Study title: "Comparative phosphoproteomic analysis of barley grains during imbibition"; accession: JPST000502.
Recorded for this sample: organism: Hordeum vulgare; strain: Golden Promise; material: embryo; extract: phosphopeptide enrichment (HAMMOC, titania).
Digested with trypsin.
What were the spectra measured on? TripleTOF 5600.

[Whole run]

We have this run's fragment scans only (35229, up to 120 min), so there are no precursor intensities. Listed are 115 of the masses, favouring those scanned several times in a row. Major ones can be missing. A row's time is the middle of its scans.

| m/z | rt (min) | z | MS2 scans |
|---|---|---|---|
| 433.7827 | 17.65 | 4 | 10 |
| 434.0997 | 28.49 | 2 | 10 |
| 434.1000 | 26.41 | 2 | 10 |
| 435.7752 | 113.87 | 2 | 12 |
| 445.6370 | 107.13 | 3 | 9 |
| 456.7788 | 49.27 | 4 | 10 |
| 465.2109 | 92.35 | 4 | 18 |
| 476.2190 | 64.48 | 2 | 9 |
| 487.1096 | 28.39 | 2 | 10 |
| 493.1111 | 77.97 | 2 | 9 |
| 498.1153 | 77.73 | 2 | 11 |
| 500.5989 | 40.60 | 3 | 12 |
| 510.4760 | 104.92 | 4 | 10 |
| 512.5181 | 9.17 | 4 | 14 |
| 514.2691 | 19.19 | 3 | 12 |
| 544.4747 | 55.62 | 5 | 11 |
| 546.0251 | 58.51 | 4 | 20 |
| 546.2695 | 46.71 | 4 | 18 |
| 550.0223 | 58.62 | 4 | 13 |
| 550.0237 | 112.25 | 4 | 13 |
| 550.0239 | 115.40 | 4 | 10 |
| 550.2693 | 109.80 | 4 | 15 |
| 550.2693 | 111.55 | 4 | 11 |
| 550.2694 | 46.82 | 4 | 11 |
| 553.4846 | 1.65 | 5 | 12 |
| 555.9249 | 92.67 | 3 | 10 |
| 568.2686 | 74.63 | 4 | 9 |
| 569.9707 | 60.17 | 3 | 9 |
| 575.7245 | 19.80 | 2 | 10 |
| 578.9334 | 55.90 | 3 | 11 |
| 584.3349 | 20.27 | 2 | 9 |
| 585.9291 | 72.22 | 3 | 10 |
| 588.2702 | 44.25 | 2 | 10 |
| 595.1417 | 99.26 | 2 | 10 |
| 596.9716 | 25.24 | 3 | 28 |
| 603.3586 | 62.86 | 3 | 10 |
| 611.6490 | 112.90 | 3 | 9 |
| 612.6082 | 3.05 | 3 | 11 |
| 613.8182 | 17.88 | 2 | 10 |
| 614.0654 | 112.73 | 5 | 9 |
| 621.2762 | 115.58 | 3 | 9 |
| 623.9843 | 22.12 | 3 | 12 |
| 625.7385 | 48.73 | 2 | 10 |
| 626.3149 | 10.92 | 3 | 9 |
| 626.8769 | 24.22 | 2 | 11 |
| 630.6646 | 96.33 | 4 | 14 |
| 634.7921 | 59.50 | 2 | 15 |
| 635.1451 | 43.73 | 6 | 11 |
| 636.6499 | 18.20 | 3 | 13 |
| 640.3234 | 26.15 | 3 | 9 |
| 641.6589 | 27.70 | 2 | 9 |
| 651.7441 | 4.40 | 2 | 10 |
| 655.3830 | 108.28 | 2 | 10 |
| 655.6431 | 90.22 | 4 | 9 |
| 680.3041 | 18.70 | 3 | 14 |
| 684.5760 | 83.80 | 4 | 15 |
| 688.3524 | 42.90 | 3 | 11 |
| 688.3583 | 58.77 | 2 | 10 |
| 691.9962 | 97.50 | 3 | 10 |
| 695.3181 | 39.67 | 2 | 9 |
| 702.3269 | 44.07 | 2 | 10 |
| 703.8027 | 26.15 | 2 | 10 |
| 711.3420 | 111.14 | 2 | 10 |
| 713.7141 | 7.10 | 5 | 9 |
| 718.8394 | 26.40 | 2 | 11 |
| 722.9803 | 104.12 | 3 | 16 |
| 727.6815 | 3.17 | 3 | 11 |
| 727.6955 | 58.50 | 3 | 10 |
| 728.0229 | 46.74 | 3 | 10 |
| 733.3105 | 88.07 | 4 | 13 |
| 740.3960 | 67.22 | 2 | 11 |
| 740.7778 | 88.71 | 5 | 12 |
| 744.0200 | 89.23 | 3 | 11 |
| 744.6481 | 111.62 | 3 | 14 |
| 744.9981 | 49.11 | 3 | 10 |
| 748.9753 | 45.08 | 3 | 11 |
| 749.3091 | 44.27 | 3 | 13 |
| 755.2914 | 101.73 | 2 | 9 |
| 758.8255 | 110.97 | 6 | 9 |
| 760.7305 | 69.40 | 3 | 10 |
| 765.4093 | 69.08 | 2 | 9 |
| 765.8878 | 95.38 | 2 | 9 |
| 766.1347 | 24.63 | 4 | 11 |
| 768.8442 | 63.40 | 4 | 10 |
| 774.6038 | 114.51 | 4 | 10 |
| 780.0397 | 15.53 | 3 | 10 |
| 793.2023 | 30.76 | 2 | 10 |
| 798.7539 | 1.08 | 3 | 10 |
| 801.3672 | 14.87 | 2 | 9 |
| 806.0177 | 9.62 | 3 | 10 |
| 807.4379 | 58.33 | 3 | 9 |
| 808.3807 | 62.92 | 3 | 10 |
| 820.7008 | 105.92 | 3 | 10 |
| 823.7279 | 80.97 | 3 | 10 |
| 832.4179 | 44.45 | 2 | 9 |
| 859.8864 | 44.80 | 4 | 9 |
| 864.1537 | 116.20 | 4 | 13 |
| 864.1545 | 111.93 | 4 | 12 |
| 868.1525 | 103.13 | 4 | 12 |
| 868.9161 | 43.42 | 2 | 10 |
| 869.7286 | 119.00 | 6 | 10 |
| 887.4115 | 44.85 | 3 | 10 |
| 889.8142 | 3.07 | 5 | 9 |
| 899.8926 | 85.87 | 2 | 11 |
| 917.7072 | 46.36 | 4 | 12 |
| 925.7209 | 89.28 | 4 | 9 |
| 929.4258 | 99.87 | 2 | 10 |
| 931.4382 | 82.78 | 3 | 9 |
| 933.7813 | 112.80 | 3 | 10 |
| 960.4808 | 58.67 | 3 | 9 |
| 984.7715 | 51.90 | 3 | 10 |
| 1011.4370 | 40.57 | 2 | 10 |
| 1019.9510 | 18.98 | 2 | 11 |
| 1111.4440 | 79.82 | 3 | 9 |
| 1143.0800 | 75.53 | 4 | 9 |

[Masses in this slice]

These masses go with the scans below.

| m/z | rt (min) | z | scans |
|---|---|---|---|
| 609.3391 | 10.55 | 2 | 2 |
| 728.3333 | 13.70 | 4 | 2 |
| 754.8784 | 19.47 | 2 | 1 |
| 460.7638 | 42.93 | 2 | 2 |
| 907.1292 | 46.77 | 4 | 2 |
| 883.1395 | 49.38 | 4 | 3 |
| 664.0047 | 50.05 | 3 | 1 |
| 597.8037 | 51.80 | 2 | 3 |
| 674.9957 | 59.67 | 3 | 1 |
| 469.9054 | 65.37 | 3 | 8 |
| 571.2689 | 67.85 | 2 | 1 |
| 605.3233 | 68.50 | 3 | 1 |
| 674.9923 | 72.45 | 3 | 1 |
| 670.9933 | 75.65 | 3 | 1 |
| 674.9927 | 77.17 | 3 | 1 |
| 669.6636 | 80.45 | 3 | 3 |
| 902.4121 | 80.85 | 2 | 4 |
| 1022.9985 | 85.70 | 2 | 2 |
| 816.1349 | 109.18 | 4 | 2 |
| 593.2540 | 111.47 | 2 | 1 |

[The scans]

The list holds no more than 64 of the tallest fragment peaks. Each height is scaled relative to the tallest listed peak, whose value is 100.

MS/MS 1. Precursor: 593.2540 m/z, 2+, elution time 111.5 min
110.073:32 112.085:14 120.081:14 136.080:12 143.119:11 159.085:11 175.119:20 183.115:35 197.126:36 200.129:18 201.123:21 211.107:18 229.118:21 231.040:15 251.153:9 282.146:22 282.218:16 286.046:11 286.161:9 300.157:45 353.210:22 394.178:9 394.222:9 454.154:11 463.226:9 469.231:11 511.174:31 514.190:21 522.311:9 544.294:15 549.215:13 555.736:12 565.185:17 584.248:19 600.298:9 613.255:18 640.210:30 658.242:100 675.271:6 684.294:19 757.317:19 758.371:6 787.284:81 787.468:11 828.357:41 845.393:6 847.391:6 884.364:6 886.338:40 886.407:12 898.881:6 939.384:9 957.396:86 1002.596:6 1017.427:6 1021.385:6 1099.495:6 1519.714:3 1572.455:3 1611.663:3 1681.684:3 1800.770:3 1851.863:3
Peak assignments:
  175.119 y1 +R
  640.210 y3 +GC[+305.0682]
  787.284 y4 +F
  886.338 y5 +V
  957.396 y6 +A
  229.118 b2 +EV
  300.157 b3 +A
  565.185 y2-H2O
  211.107 b2-H2O
  282.146 b3-H2O
  201.123 a2
  584.248 p-H2O 2+
  120.081 imm(F)
Plausible peptides:
  EVAVFGC[+305.0682]R | 90%

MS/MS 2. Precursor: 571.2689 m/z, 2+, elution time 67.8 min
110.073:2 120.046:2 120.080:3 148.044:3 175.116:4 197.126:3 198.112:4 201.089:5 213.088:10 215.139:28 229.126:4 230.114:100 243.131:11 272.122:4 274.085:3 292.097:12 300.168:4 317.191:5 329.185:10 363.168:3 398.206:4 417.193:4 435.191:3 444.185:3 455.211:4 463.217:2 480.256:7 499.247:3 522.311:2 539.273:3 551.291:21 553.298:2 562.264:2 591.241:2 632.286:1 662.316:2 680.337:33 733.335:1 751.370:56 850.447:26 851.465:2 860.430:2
Peak assignments:
  175.116 y1 +R
  317.191 y3 +AA
  480.256 y4 +Y
  551.291 y5 +A
  680.337 y6 +E
  751.370 y7 +A
  850.447 y8 +V
  499.247 y9 2+ +M[+15.9949]
  292.097 b3 +GSM[+15.9949]
  591.241 b6 +VAE
  229.126 y2-NH3
  300.168 y3-NH3
  662.316 y6-H2O
  274.085 b3-H2O
  444.185 b5-H2O
  562.264 p-H2O 2+
  272.122 internal AEA
Plausible peptides:
  GSM[+15.9949]VAEAYAAR | 99%

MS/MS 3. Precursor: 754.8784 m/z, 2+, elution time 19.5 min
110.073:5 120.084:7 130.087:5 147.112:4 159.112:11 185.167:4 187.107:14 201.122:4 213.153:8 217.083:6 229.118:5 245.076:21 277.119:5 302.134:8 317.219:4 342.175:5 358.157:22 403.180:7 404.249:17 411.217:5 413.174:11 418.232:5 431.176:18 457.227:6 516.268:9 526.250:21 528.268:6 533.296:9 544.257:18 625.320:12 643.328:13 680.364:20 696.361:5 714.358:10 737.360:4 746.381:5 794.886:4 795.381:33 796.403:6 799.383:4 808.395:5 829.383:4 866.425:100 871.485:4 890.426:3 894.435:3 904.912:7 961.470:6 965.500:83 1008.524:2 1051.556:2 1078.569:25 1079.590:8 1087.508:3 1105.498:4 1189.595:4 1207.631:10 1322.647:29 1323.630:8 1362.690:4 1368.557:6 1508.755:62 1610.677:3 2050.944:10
Peak assignments:
  147.112 y1 +K
  317.219 y3 +GL
  404.249 y4 +S
  533.296 y5 +E
  680.364 y6 +F
  795.381 y7 +D
  866.425 y8 +A
  965.500 y9 +V
  1078.569 y10 +L
  1207.631 y11 +E
  1322.647 y12 +D
  187.107 b2 +SV
  302.134 b3 +D
  431.176 b4 +E
  544.257 b5 +L
  643.328 b6 +V
  714.358 b7 +A
  829.383 b8 +D
  1105.498 b10 +FE
  130.087 y1-NH3
  516.268 y5-NH3
  1189.595 y11-H2O
  413.174 b4-H2O
  526.250 b5-H2O
  625.320 b6-H2O
  696.361 b7-H2O
  1087.508 b10-H2O
  159.112 a2
  403.180 a4
  217.083 internal ES
  245.076 internal DE
  277.119 internal FE
  358.157 internal DEL
  457.227 internal VDEL
  120.084 imm(F)
Plausible peptides:
  SVDELVADFESGLK | 99%

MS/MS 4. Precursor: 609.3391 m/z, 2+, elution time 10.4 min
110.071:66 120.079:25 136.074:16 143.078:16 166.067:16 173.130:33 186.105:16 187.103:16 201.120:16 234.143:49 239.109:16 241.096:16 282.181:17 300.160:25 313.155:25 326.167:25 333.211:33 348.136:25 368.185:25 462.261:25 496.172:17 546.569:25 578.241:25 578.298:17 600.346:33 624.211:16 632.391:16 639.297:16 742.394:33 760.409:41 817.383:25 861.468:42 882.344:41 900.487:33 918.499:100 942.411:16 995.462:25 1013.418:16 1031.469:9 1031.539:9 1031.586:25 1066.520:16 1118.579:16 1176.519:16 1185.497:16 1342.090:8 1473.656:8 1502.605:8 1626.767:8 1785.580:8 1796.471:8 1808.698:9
Peak assignments:
  234.143 y2 +SK
  333.211 y3 +V
  462.261 y4 +E
  760.409 y7 +QGL
  861.468 y8 +T
  918.499 y9 +G
  1031.586 y10 +L
  900.487 y9-H2O
  282.181 b3-H2O
  600.346 p-H2O 2+
Plausible peptides:
  VSLGTQGLEVSK | 99%

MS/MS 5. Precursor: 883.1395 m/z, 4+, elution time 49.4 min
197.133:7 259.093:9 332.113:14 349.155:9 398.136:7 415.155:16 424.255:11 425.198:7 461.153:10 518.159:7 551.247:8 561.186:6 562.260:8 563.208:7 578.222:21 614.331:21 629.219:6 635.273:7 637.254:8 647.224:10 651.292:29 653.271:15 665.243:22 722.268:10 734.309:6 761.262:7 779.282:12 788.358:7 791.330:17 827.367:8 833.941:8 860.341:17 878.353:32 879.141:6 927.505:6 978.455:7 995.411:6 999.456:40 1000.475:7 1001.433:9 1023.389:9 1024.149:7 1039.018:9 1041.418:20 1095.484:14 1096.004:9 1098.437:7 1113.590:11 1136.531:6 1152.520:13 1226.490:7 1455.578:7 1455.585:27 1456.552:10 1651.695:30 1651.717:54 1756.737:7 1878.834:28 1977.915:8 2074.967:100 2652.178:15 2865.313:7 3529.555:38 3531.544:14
Peak assignments:
  425.198 y3 +YDK
  651.292 y5 +PE
  788.358 y6 +H
  999.456 y8 +PN
  1136.531 y9 +H
  1651.717 y14
  551.247 y14 3+
  1977.915 y17 +VLN
  2074.967 y18 +P
  1095.484 y19 2+ +D
  1152.520 y20 2+ +N
  2652.178 y23 +YGQ
  2865.313 y26 +GGV
  332.113 b3 +SDE
  461.153 b4 +E
  665.243 b6 +GF
  722.268 b7 +G
  779.282 b8 +G
  878.353 b9 +V
  1041.418 b10 +Y
  1098.437 b11 +G
  1226.490 b12 +Q
  1455.578 b14 +ND
  1651.695 b16 +PV
  1878.834 b18 +LN
  647.224 b6-H2O
  761.262 b8-H2O
  860.341 b9-H2O
  1023.389 b10-H2O
  259.093 internal EE
  415.155 internal GQND
  424.255 internal PVLN
  653.271 internal PGTEMH
Plausible peptides:
  SDEEGFGGVYGQNDPVLNPGTEMHPNHPEYDK | 99%

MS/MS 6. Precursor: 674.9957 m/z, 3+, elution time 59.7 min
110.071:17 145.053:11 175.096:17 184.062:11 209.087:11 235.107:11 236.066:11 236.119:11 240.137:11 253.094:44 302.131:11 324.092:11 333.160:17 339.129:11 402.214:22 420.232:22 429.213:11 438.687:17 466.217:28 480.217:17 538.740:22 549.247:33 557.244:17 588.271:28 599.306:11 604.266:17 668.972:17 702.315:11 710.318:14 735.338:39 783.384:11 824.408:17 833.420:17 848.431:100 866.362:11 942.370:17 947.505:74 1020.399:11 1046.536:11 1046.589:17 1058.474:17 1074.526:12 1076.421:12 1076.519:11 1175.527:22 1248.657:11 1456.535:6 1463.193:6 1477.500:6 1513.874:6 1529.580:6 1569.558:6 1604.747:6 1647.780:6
Peak assignments:
  420.232 y3 +W[+15.9949]AK
  735.338 y5 +WE
  848.431 y6 +L
  947.505 y7 +V
  1248.657 y10 +TTV
  253.094 b2 +DH
  302.131 b6 2+
  438.687 b9 2+ +DGT
  538.740 b11 2+ +TV
  1175.527 b12 +V
  588.271 b12 2+
  402.214 y3-H2O
  1058.474 b11-H2O
  429.213 internal LWE
  110.071 imm(H)
Plausible peptides:
  DHGGVHDGTTVVLWEW[+15.9949]AK | 20%
  DHGGVHDGTTVVLW[+15.9949]EWAK | 15%
Localization is not certain.

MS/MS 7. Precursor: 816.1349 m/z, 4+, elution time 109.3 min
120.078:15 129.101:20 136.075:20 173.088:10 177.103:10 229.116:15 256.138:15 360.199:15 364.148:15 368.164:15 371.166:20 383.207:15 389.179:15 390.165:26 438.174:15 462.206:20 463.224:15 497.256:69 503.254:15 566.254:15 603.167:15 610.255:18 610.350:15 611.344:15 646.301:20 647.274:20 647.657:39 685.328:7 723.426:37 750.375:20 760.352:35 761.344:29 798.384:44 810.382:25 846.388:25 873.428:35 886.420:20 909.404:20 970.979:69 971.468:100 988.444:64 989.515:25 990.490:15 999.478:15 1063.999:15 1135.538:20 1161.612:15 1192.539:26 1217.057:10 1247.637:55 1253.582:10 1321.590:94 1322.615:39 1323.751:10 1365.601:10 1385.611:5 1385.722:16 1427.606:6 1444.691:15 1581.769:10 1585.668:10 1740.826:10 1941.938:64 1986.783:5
Peak assignments:
  360.199 y3 +QGR
  497.256 y4 +H
  610.350 y5 +I
  723.426 y6 +L
  1161.612 y9 +FYQ
  1385.722 y11 +HS
  970.979 y17 2+
  647.657 y17 3+
  1063.999 y19 2+ +GE
  1444.691 y26 2+
  503.254 b4
  760.352 b7 +AGE
  873.428 b8 +I
  988.444 b9 +D
  1135.538 b10 +F
  1192.539 b11 +G
  1321.590 b12 +E
  364.148 internal YEA
  390.165 internal PYE
  438.174 internal N[+0.9840]GQH
  120.078 imm(F)
  136.075 imm(Y)
Plausible peptides:
  LPYEAGEIDFGEPGTN[+0.9840]GQHSFYQLIHQGR | 80%
  LPYEAGEIDFGEPGTNGQ[+0.9840]HSFYQLIHQGR | 5%
Localization is not certain.

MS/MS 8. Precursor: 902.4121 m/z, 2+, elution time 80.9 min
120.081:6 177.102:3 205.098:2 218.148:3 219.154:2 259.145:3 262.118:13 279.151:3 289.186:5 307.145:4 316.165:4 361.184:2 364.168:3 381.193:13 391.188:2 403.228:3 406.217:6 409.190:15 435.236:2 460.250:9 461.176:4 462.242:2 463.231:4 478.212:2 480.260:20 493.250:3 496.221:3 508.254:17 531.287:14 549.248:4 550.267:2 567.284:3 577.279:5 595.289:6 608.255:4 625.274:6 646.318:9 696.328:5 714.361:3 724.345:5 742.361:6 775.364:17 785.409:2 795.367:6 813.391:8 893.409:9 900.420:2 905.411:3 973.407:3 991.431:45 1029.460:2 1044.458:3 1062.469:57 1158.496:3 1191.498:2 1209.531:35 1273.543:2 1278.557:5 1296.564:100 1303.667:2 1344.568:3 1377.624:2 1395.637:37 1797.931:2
Peak assignments:
  218.148 y2 +AK
  289.186 y3 +A
  403.228 y4 +N
  460.250 y5 +G
  531.287 y6 +A
  646.318 y7 +D
  775.364 y8 +E
  991.431 y10 +SE
  496.221 y10 2+
  1062.469 y11 +A
  1209.531 y12 +F
  1296.564 y13 +S
  1395.637 y14 +V
  205.098 b2 +GF
  262.118 b3 +G
  409.190 b4 +F
  508.254 b5 +V
  595.289 b6 +S
  742.361 b7 +F
  813.391 b8 +A
  900.420 b9 +S
  1029.460 b10 +E
  1158.496 b11 +E
  1273.543 b12 +D
  1344.568 b13 +A
  973.407 y10-H2O
  1044.458 y11-H2O
  1278.557 y13-H2O
  1377.624 y14-H2O
  577.279 b6-H2O
  724.345 b7-H2O
  795.367 b8-H2O
  177.102 a2
  381.193 a4
  480.260 a5
  714.361 a7
  893.409 p-H2O 2+
  120.081 imm(F)
Plausible peptides:
  GFGFVSFASEEDAGNAAK | 99%

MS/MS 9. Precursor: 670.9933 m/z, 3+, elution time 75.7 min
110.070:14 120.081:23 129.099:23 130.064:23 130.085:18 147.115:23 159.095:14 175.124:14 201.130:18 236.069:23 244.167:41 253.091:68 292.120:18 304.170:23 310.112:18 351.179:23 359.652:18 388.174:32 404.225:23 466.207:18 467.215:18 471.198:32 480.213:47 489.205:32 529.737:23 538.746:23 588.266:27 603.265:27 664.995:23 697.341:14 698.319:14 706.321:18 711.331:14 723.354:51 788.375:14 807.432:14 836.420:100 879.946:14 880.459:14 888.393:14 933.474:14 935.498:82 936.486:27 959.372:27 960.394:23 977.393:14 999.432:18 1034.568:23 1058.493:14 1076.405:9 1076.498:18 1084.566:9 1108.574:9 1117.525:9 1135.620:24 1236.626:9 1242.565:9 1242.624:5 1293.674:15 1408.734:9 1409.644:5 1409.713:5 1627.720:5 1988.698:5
Peak assignments:
  147.115 y1 +K
  404.225 y3 +WA
  723.354 y5 +W[+3.9949]E
  836.420 y6 +L
  935.498 y7 +V
  1034.568 y8 +V
  1135.620 y9 +T
  1293.674 y11 +GT
  1408.734 y12 +D
  879.946 y16 2+
  253.091 b2 +DH
  310.112 b3 +G
  466.207 b5 +GV
  603.265 b6 +H
  359.652 b7 2+ +D
  977.393 b10 +GTT
  489.205 b10 2+
  538.746 b11 2+ +V
  588.266 b12 2+ +V
  130.085 y1-NH3
  706.321 y5-NH3
  529.737 b11-H2O 2+
  888.393 b16-H2O 2+
  664.995 p-H2O 3+
  351.179 internal HGGV
  110.070 imm(H)
Plausible peptides:
  DHGGVHDGTTVVLW[+3.9949]EWAK | 80%
  DHGGVHDGTTVVLWEW[+3.9949]AK | 5%
Localization is not certain.

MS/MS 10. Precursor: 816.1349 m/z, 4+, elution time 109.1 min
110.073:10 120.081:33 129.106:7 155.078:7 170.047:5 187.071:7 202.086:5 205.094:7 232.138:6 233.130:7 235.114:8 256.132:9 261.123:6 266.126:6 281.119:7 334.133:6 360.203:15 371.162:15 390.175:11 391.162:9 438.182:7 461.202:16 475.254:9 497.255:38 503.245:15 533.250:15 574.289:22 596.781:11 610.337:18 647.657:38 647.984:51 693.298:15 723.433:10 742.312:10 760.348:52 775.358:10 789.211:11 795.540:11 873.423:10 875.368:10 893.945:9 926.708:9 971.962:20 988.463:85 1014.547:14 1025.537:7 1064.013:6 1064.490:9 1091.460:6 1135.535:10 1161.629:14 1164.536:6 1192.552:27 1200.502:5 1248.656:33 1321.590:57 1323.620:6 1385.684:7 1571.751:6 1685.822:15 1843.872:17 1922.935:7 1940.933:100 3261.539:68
Peak assignments:
  232.138 y2 +GR
  360.203 y3 +Q
  497.255 y4 +H
  610.337 y5 +I
  723.433 y6 +L
  1014.547 y8 +YQ
  1161.629 y9 +F
  1248.656 y10 +S
  1385.684 y11 +H
  1685.822 y14 +N[+0.9840]GQ
  893.945 y15 2+ +T
  1843.872 y16 +G
  1940.933 y17 +P
  647.657 y17 3+
  1064.013 y19 2+ +GE
  503.245 b4
  574.289 b5 +A
  760.348 b7 +GE
  873.423 b8 +I
  988.463 b9 +D
  1135.535 b10 +F
  1192.552 b11 +G
  1321.590 b12 +E
  1922.935 y17-H2O
  475.254 a4
  3261.539 p
  187.071 internal GE
  233.130 internal PY-CO
  256.132 internal PGT
  261.123 internal PY
  266.126 internal QH
  461.202 internal PYEA
  110.073 imm(H)
  120.081 imm(F)
Plausible peptides:
  LPYEAGEIDFGEPGTN[+0.9840]GQHSFYQLIHQGR | 85%
  LPYEAGEIDFGEPGTNGQ[+0.9840]HSFYQLIHQGR | 10%
Localization is not certain.

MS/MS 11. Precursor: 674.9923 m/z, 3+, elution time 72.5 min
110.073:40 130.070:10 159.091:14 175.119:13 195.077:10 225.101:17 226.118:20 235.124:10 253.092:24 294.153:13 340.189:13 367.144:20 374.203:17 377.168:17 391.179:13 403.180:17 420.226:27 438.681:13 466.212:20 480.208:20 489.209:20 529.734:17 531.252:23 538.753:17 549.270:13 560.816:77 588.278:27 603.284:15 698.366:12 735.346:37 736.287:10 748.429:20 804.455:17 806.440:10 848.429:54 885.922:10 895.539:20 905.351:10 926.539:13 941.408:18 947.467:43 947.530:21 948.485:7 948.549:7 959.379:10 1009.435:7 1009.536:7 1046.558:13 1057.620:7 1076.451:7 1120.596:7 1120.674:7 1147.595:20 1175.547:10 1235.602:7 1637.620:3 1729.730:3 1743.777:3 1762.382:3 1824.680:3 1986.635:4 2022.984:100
Peak assignments:
  420.226 y3 +W[+15.9949]AK
  549.270 y4 +E
  735.346 y5 +W
  848.429 y6 +L
  1046.558 y8 +VV
  1147.595 y9 +T
  253.092 b2 +DH
  466.212 b5 +GGV
  438.681 b9 2+
  489.209 b10 2+ +T
  1175.547 b12 +VV
  588.278 b12 2+
  531.252 y4-H2O
  959.379 b10-H2O
  480.208 b10-H2O 2+
  529.734 b11-H2O 2+
  225.101 a2
  110.073 imm(H)
  159.091 imm(W)
Plausible peptides:
  DHGGVHDGTTVVLWEW[+15.9949]AK | 35%

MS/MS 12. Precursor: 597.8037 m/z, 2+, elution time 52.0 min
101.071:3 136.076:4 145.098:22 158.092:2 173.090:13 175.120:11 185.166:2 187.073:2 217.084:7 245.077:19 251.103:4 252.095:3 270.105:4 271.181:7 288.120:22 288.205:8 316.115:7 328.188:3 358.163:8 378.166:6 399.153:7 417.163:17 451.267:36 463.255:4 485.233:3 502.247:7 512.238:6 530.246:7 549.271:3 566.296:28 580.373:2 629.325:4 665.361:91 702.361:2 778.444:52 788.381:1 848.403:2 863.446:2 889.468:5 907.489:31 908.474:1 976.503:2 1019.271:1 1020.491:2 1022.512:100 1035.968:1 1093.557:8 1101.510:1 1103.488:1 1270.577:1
Peak assignments:
  175.120 y1 +R
  288.205 y2 +I
  451.267 y3 +Y
  566.296 y4 +D
  665.361 y5 +V
  778.444 y6 +I
  907.489 y7 +E
  1022.512 y8 +D
  1093.557 y9 +A
  173.090 b2 +TA
  288.120 b3 +D
  417.163 b4 +E
  530.246 b5 +I
  629.325 b6 +V
  1020.491 b9 +DYI
  158.092 y1-NH3
  271.181 y2-NH3
  549.271 y4-NH3
  889.468 y7-H2O
  270.105 b3-H2O
  399.153 b4-H2O
  512.238 b5-H2O
  145.098 a2
  187.073 internal AD
  217.084 internal DE-CO
  245.077 internal DE
  316.115 internal ADE
  328.188 internal IVD
  358.163 internal DEI
  378.166 internal VDY
  136.076 imm(Y)
Plausible peptides:
  TADEIVDYIR | 99%

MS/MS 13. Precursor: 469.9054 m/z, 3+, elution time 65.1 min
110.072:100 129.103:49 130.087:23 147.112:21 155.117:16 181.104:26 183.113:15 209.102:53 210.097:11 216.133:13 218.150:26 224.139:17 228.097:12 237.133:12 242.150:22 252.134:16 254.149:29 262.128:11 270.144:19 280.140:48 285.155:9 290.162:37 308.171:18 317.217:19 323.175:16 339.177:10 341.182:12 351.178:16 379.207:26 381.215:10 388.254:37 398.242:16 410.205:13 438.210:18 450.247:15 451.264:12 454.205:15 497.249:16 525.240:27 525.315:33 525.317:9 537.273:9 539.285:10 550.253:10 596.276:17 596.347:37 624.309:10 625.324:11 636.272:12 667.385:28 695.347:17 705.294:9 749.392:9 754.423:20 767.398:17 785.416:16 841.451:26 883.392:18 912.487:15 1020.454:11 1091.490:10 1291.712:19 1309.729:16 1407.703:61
Peak assignments:
  147.112 y1 +K
  218.150 y2 +A
  317.217 y3 +V
  388.254 y4 +A
  525.315 y5 +H
  596.347 y6 +A
  667.385 y7 +A
  754.423 y8 +S
  841.451 y9 +S
  912.487 y10 +A
  216.133 b2 +KS
  883.392 b9
  1020.454 b10 +H
  1091.490 b11 +A
  129.103 y1-H2O
  130.087 y1-NH3
  290.162 y6-NH3 2+
  285.155 b3-H3PO4
  398.242 b4-H3PO4
  636.272 b6-H2O
  785.416 b9-H3PO4
  1407.703 p
  242.150 internal AVA
  280.140 internal AAH
  308.171 internal HAV
  351.178 internal AAHA
  379.207 internal AHAV
  110.072 imm(H)
Plausible peptides:
  KSS[+79.9663]LASSAAHAVAK | 85%
  KS[+79.9663]SLASSAAHAVAK | 15%
Localization is not certain.

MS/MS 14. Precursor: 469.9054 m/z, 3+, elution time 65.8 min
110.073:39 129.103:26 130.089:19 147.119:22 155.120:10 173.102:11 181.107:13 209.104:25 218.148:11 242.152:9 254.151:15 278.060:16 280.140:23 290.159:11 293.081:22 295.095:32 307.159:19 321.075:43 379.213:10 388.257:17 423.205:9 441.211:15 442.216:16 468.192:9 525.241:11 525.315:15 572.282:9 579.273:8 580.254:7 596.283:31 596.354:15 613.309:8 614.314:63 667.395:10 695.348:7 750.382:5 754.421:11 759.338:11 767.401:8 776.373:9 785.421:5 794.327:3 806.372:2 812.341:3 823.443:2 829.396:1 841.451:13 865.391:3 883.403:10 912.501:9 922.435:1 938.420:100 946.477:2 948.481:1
Same precursor as scan 13. A modification may sit on another residue here, which would move the fragments between the two sites. Shared peaks include scan 13's y2, y4, y5, y6, y7, y8, y9 and y10.
Peak assignments:
  218.148 y2 +AK
  388.257 y4 +AV
  525.315 y5 +H
  596.354 y6 +A
  667.395 y7 +A
  754.421 y8 +S
  841.451 y9 +S
  912.501 y10 +A
  812.341 b8
  883.403 b9 +A
  129.103 y1-H2O
  823.443 y9-H2O
  785.421 b9-H3PO4
  865.391 b9-H2O
  110.073 imm(H)
Plausible peptides:
  KS[+79.9663]SLASSAAHAVAK | 80%
  KSS[+79.9663]LASSAAHAVAK | 20%
Localization is not certain.

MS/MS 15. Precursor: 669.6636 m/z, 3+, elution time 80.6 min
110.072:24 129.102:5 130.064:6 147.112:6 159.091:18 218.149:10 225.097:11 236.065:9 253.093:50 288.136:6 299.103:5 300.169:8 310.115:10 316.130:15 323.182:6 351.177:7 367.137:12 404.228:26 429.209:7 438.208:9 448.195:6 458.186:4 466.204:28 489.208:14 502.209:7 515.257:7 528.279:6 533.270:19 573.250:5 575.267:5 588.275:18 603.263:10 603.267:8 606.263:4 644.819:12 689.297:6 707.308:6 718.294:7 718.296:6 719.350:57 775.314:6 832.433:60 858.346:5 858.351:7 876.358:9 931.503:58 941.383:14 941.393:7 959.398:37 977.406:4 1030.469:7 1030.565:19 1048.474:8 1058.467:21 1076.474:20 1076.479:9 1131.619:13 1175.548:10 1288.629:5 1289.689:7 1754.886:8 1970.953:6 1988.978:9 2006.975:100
Peak assignments:
  147.112 y1 +K
  218.149 y2 +A
  404.228 y3 +W
  533.270 y4 +E
  719.350 y5 +W
  832.433 y6 +L
  931.503 y7 +V
  1030.565 y8 +V
  1131.619 y9 +T
  1289.689 y11 +GT
  1754.886 y16
  253.093 b2 +DH
  310.115 b3 +G
  367.137 b4 +G
  466.204 b5 +V
  603.263 b6 +H
  718.294 b7 +D
  775.314 b8 +G
  876.358 b9 +T
  977.406 b10 +T
  489.208 b10 2+
  1076.474 b11 +V
  1175.548 b12 +V
  588.275 b12 2+
  1288.629 b13 +L
  644.819 b13 2+
  129.102 y1-H2O
  515.257 y4-H2O
  351.177 y5-H2O 2+
  448.195 b5-H2O
  858.351 b9-H2O
  959.398 b10-H2O
  1058.467 b11-H2O
  225.097 a2
  438.208 a5
  575.267 a6
  1048.474 a11
  2006.975 p
  288.136 internal WE-CO
  300.169 internal LW
  316.130 internal WE
  502.209 internal WEW
  528.279 internal VLWE
  110.072 imm(H)
  159.091 imm(W)
Plausible peptides:
  DHGGVHDGTTVVLWEWAK | 99%

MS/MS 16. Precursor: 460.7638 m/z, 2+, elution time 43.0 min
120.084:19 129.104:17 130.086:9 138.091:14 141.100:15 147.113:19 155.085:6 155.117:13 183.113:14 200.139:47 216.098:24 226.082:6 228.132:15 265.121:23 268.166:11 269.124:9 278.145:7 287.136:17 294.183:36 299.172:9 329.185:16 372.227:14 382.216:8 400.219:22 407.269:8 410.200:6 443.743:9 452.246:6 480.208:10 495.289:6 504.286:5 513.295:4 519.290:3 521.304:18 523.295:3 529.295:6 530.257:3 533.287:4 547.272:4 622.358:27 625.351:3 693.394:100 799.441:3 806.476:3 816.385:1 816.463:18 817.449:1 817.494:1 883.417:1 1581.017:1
Peak assignments:
  147.113 y1 +K
  294.183 y2 +F
  407.269 y3 +L
  521.304 y4 +N
  622.358 y5 +T
  693.394 y6 +A
  806.476 y7 +L
  228.132 b2 +NL
  299.172 b3 +A
  400.219 b4 +T
  130.086 y1-NH3
  504.286 y4-NH3
  382.216 b4-H2O
  200.139 a2
  372.227 a4
  452.246 p-NH3 2+
  216.098 internal TN
  269.124 internal ATN-H2O
  287.136 internal ATN
  120.084 imm(F)
Plausible peptides:
  NLATNLFK | 99%

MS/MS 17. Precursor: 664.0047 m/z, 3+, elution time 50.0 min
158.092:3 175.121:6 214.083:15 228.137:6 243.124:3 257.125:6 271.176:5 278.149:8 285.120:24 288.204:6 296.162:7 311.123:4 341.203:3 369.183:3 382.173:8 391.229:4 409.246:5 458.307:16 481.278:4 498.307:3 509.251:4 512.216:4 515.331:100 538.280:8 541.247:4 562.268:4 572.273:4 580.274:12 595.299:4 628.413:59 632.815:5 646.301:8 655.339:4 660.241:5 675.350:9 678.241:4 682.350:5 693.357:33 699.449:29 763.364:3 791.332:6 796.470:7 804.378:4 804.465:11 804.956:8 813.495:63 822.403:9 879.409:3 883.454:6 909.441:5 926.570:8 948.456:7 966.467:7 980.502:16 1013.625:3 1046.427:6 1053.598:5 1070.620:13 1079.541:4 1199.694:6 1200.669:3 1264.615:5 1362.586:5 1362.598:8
Peak assignments:
  175.121 y1 +R
  288.204 y2 +L
  458.307 y4 +GL
  515.331 y5 +G
  628.413 y6 +I
  699.449 y7 +A
  813.495 y8 +N
  926.570 y9 +L
  1013.625 y10 +S
  1070.620 y11 +G
  1199.694 y12 +E
  804.465 y16 2+
  678.241 b7
  791.332 b8 +I
  1362.598 b14
  158.092 y1-NH3
  271.176 y2-NH3
  498.307 y5-NH3
  796.470 y8-NH3
  1053.598 y11-NH3
  214.083 b3-H3PO4
  285.120 b4-H3PO4
  382.173 b5-H3PO4
  580.274 b7-H3PO4
  660.241 b7-H2O
  693.357 b8-H3PO4
  822.403 b9-H3PO4
  879.409 b10-H3PO4
  966.467 b11-H3PO4
  1046.427 b11-H2O
  1079.541 b12-H3PO4
  1264.615 b14-H3PO4
  278.149 internal PPT-H2O
  296.162 internal PPT
  409.246 internal PPTI
Plausible peptides:
  SGS[+79.9663]APPTIEGSLNAIGGLLR | 65%
  S[+79.9663]GSAPPTIEGSLNAIGGLLR | 35%
Localization is not certain.

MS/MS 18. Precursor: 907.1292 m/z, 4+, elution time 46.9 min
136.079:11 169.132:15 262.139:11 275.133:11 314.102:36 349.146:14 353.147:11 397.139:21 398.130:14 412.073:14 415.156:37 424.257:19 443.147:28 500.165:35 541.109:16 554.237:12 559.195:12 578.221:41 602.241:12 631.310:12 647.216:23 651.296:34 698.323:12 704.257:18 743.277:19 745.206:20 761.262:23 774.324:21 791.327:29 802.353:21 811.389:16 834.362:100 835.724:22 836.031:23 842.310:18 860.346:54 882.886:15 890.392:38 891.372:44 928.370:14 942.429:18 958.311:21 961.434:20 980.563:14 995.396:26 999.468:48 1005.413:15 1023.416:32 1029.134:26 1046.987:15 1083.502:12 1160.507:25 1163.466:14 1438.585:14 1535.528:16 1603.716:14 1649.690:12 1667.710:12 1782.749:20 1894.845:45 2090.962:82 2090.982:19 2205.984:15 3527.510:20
Peak assignments:
  262.139 y2 +DK
  554.237 y4 +EY
  651.296 y5 +P
  999.468 y8 +PNH
  1667.710 y14
  834.362 y14 2+
  891.372 y15 2+ +N
  1894.845 y16 +L
  2090.962 y18 +PV
  2205.984 y19 +D
  1160.507 y20 2+ +N
  835.724 y22 3+ +GQ
  1029.134 y28 3+
  412.073 b3 +S[+79.9663]DE
  541.109 b4 +E
  745.206 b6 +GF
  958.311 b9 +GGV
  1535.528 b14
  1603.716 y14-CH4SO
  1649.690 y14-H2O
  314.102 b3-H3PO4
  443.147 b4-H3PO4
  500.165 b5-H3PO4
  704.257 b7-H3PO4
  761.262 b8-H3PO4
  860.346 b9-H3PO4
  1023.416 b10-H3PO4
  415.156 internal GQND
  424.257 internal PVLN
Plausible peptides:
  S[+79.9663]DEEGFGGVYGQNDPVLNPGTEM[+15.9949]HPNHPEYDK | 99%

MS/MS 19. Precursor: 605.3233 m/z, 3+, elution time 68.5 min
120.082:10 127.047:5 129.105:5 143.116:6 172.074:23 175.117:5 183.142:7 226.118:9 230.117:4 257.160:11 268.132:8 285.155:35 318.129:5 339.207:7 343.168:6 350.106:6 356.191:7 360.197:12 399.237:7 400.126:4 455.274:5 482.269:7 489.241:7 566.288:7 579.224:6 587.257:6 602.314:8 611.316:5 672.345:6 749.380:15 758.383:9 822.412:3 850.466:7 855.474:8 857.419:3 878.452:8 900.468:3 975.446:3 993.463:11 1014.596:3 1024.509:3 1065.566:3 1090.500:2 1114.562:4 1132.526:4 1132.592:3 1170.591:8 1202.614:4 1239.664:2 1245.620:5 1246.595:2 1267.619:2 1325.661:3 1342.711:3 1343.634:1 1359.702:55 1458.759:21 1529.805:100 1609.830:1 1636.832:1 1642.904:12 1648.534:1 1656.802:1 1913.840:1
Peak assignments:
  175.117 y1 +R
  360.197 y3 +NA
  489.241 y4 +E
  602.314 y5 +L
  749.380 y6 +F
  878.452 y7 +E
  993.463 y8 +D
  1359.702 y11 +PLR
  1458.759 y12 +V
  1529.805 y13 +A
  1642.904 y14 +I
  850.466 y15 2+ +G
  172.074 b2 +NG
  285.155 b3 +I
  356.191 b4 +A
  1065.566 b10
  343.168 y3-NH3
  975.446 y8-H2O
  1132.526 y9-NH3
  566.288 y9-H2O 2+
  1245.620 y10-NH3
  268.132 b3-NH3
  257.160 a3
  482.269 internal PLRD
  611.316 internal PLRDE
  758.383 internal PLRDEF
  120.082 imm(F)
Plausible peptides:
  NGIAVPLRDEFLENAR | 99%

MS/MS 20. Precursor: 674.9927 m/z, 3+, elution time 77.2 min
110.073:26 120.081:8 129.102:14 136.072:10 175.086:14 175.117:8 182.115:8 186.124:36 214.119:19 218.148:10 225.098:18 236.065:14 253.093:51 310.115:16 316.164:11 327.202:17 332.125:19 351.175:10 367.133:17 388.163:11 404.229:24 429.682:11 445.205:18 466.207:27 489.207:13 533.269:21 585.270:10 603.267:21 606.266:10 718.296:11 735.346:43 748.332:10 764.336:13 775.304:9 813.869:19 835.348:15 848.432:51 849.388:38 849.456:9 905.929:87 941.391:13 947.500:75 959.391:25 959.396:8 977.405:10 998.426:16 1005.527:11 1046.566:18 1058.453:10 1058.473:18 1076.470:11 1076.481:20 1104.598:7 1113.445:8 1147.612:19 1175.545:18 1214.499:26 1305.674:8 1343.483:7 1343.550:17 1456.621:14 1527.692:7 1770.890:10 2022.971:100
Against scan 15, the neutral mass is about 15.99 Da heavier. Recurring here: that scan's b8, b10, b10 2+, b11, b12, y2, y3 and y4. Moved by the same mass: that scan's y5 to 735.346, y6 to 848.432, y7 to 947.500, y8 to 1046.566, y9 to 1147.612.
Peak assignments:
  218.148 y2 +AK
  404.229 y3 +W
  533.269 y4 +E
  735.346 y5 +W[+15.9949]
  848.432 y6 +L
  947.500 y7 +V
  1046.566 y8 +V
  1147.612 y9 +T
  1305.674 y11 +GT
  1770.890 y16
  253.093 b2 +DH
  310.115 b3 +G
  367.133 b4 +G
  466.207 b5 +V
  603.267 b6 +H
  718.296 b7 +D
  775.304 b8 +G
  388.163 b8 2+
  977.405 b10 +TT
  489.207 b10 2+
  1076.481 b11 +V
  1175.545 b12 +V
  129.102 y1-H2O
  429.682 b9-H2O 2+
  959.396 b10-H2O
  1058.473 b11-H2O
  225.098 a2
  2022.971 p
  214.119 internal GGV
  316.164 internal LW[+15.9949]
  332.125 internal W[+15.9949]E
  351.175 internal HGGV
  445.205 internal LW[+15.9949]E
  110.073 imm(H)
Plausible peptides:
  DHGGVHDGTTVVLW[+15.9949]EWAK | 90%

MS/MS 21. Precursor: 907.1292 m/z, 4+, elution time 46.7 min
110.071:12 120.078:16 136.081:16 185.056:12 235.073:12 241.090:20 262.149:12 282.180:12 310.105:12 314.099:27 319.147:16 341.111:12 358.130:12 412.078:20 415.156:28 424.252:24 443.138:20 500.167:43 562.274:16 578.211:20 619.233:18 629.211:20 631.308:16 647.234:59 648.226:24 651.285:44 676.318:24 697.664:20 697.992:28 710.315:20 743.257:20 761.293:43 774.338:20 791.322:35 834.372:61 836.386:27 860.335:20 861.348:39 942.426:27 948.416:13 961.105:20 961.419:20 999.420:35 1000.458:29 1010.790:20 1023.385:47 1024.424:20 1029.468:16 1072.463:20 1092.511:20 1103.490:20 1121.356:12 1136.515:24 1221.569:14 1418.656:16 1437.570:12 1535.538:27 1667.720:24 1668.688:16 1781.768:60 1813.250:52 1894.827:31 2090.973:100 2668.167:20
Same precursor as scan 18 and at about the same time. The peaks in common include scan 18's b3, b14, y14, y14 2+, y16 and y18.
Peak assignments:
  1136.515 y9
  1667.720 y14
  834.372 y14 2+
  1781.768 y15 +N
  1894.827 y16 +L
  2090.973 y18 +PV
  697.664 y18 3+
  1103.490 y19 2+ +D
  2668.167 y23
  961.105 y26 3+ +GGV
  412.078 b3 +S[+79.9663]DE
  1535.538 b14
  185.056 b2-H3PO4
  314.099 b3-H3PO4
  443.138 b4-H3PO4
  500.167 b5-H3PO4
  647.234 b6-H3PO4
  860.335 b9-H3PO4
  1437.570 b14-H3PO4
  1813.250 p 2+
  415.156 internal GQND
  110.071 imm(H)
  120.078 imm(F)
Plausible peptides:
  S[+79.9663]DEEGFGGVYGQNDPVLNPGTEM[+15.9949]HPNHPEYDK | 90%

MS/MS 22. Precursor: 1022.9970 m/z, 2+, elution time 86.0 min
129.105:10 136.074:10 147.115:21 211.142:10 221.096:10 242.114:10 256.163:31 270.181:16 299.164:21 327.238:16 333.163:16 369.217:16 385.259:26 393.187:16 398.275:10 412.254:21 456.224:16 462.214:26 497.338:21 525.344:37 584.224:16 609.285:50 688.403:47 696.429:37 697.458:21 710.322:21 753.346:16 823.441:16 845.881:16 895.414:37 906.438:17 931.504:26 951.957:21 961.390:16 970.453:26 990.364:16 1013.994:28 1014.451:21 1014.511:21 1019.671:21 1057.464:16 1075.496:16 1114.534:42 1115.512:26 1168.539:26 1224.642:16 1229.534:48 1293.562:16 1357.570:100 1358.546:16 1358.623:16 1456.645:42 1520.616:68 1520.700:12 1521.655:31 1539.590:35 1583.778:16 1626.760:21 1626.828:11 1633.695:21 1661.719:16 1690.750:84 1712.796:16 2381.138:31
Peak assignments:
  147.115 y1 +K
  462.214 y4 +EGE
  609.285 y5 +F
  710.322 y6 +T
  970.453 y8 +M[+15.9949]L
  1229.534 y11 +DGS
  1357.570 y12 +Q
  1690.750 y15 +GLY
  845.881 y15 2+
  895.414 y16 2+ +V
  951.957 y17 2+ +L
  256.163 b3 +AAL
  412.254 b5 +VG
  525.344 b6 +L
  688.403 b7 +Y
  931.504 b9 +QD
  1583.778 b15
  1712.796 b16 +E
  1456.645 y13-CH4SO
  1626.760 y15-CH4SO
  1013.994 p-H2O 2+
  270.181 internal LVG
  136.074 imm(Y)
Plausible peptides:
  AALVGLYQDGSM[+15.9949]LTFEGEK | 99%

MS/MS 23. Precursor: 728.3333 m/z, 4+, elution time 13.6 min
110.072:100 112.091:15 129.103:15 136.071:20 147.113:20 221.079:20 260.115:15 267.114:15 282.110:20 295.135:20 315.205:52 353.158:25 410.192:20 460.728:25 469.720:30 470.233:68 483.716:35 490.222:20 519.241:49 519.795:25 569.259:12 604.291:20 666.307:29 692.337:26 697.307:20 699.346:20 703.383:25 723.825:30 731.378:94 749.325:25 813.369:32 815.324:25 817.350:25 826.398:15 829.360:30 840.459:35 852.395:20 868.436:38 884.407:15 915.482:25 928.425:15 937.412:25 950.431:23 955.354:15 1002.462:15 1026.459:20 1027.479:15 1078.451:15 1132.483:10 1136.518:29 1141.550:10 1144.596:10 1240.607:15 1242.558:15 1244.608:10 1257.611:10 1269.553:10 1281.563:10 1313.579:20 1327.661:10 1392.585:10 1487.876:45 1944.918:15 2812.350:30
Peak assignments:
  147.113 y1 +K
  315.205 y3 +PA
  749.325 y7
  723.825 y13 2+
  852.395 y16 2+ +AAD
  1944.918 y19 +AVA
  829.360 b7
  483.716 b8 2+ +H
  519.241 b9 2+ +A
  1136.518 b10 +V
  604.291 b11 2+ +A
  129.103 y1-H2O
  928.425 y18-H2O 2+
  666.307 b13-H2O 2+
  110.072 imm(H)
Plausible peptides:
  RLASY[+79.9663]TGHAVAAADIPRSEDDDGM[+15.9949]PAK | 50%
  RLAS[+79.9663]YTGHAVAAADIPRSEDDDGM[+15.9949]PAK | 30%
  RLASYT[+79.9663]GHAVAAADIPRSEDDDGM[+15.9949]PAK | 5%
Localization is not certain.

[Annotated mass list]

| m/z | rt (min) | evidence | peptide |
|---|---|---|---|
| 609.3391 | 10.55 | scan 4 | VSLGTQGLEVSK |
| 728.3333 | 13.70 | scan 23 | RLASY[+79.9663]TGHAVAAADIPRSEDDDGM[+15.9949]PAK (site uncertain) |
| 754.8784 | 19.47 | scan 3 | SVDELVADFESGLK |
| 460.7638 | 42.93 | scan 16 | NLATNLFK |
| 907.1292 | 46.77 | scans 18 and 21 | S[+79.9663]DEEGFGGVYGQNDPVLNPGTEM[+15.9949]HPNHPEYDK |
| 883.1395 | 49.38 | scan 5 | SDEEGFGGVYGQNDPVLNPGTEMHPNHPEYDK |
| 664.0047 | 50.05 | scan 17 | SGS[+79.9663]APPTIEGSLNAIGGLLR (site uncertain) |
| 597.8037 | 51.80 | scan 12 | TADEIVDYIR |
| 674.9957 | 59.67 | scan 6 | DHGGVHDGTTVVLWEW[+15.9949]AK (only a guess) |
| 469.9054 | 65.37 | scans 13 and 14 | KSS[+79.9663]LASSAAHAVAK (site uncertain) |
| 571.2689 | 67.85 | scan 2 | GSM[+15.9949]VAEAYAAR |
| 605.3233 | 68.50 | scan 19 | NGIAVPLRDEFLENAR |
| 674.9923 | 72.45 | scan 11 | DHGGVHDGTTVVLWEW[+15.9949]AK (only a guess) |
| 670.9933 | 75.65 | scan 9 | DHGGVHDGTTVVLW[+3.9949]EWAK (site uncertain) |
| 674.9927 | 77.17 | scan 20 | DHGGVHDGTTVVLW[+15.9949]EWAK |
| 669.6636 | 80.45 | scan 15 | DHGGVHDGTTVVLWEWAK |
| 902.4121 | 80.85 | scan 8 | GFGFVSFASEEDAGNAAK |
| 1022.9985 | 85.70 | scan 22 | AALVGLYQDGSM[+15.9949]LTFEGEK |
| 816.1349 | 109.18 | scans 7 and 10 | LPYEAGEIDFGEPGTN[+0.9840]GQHSFYQLIHQGR (site uncertain) |
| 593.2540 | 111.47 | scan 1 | EVAVFGC[+305.0682]R |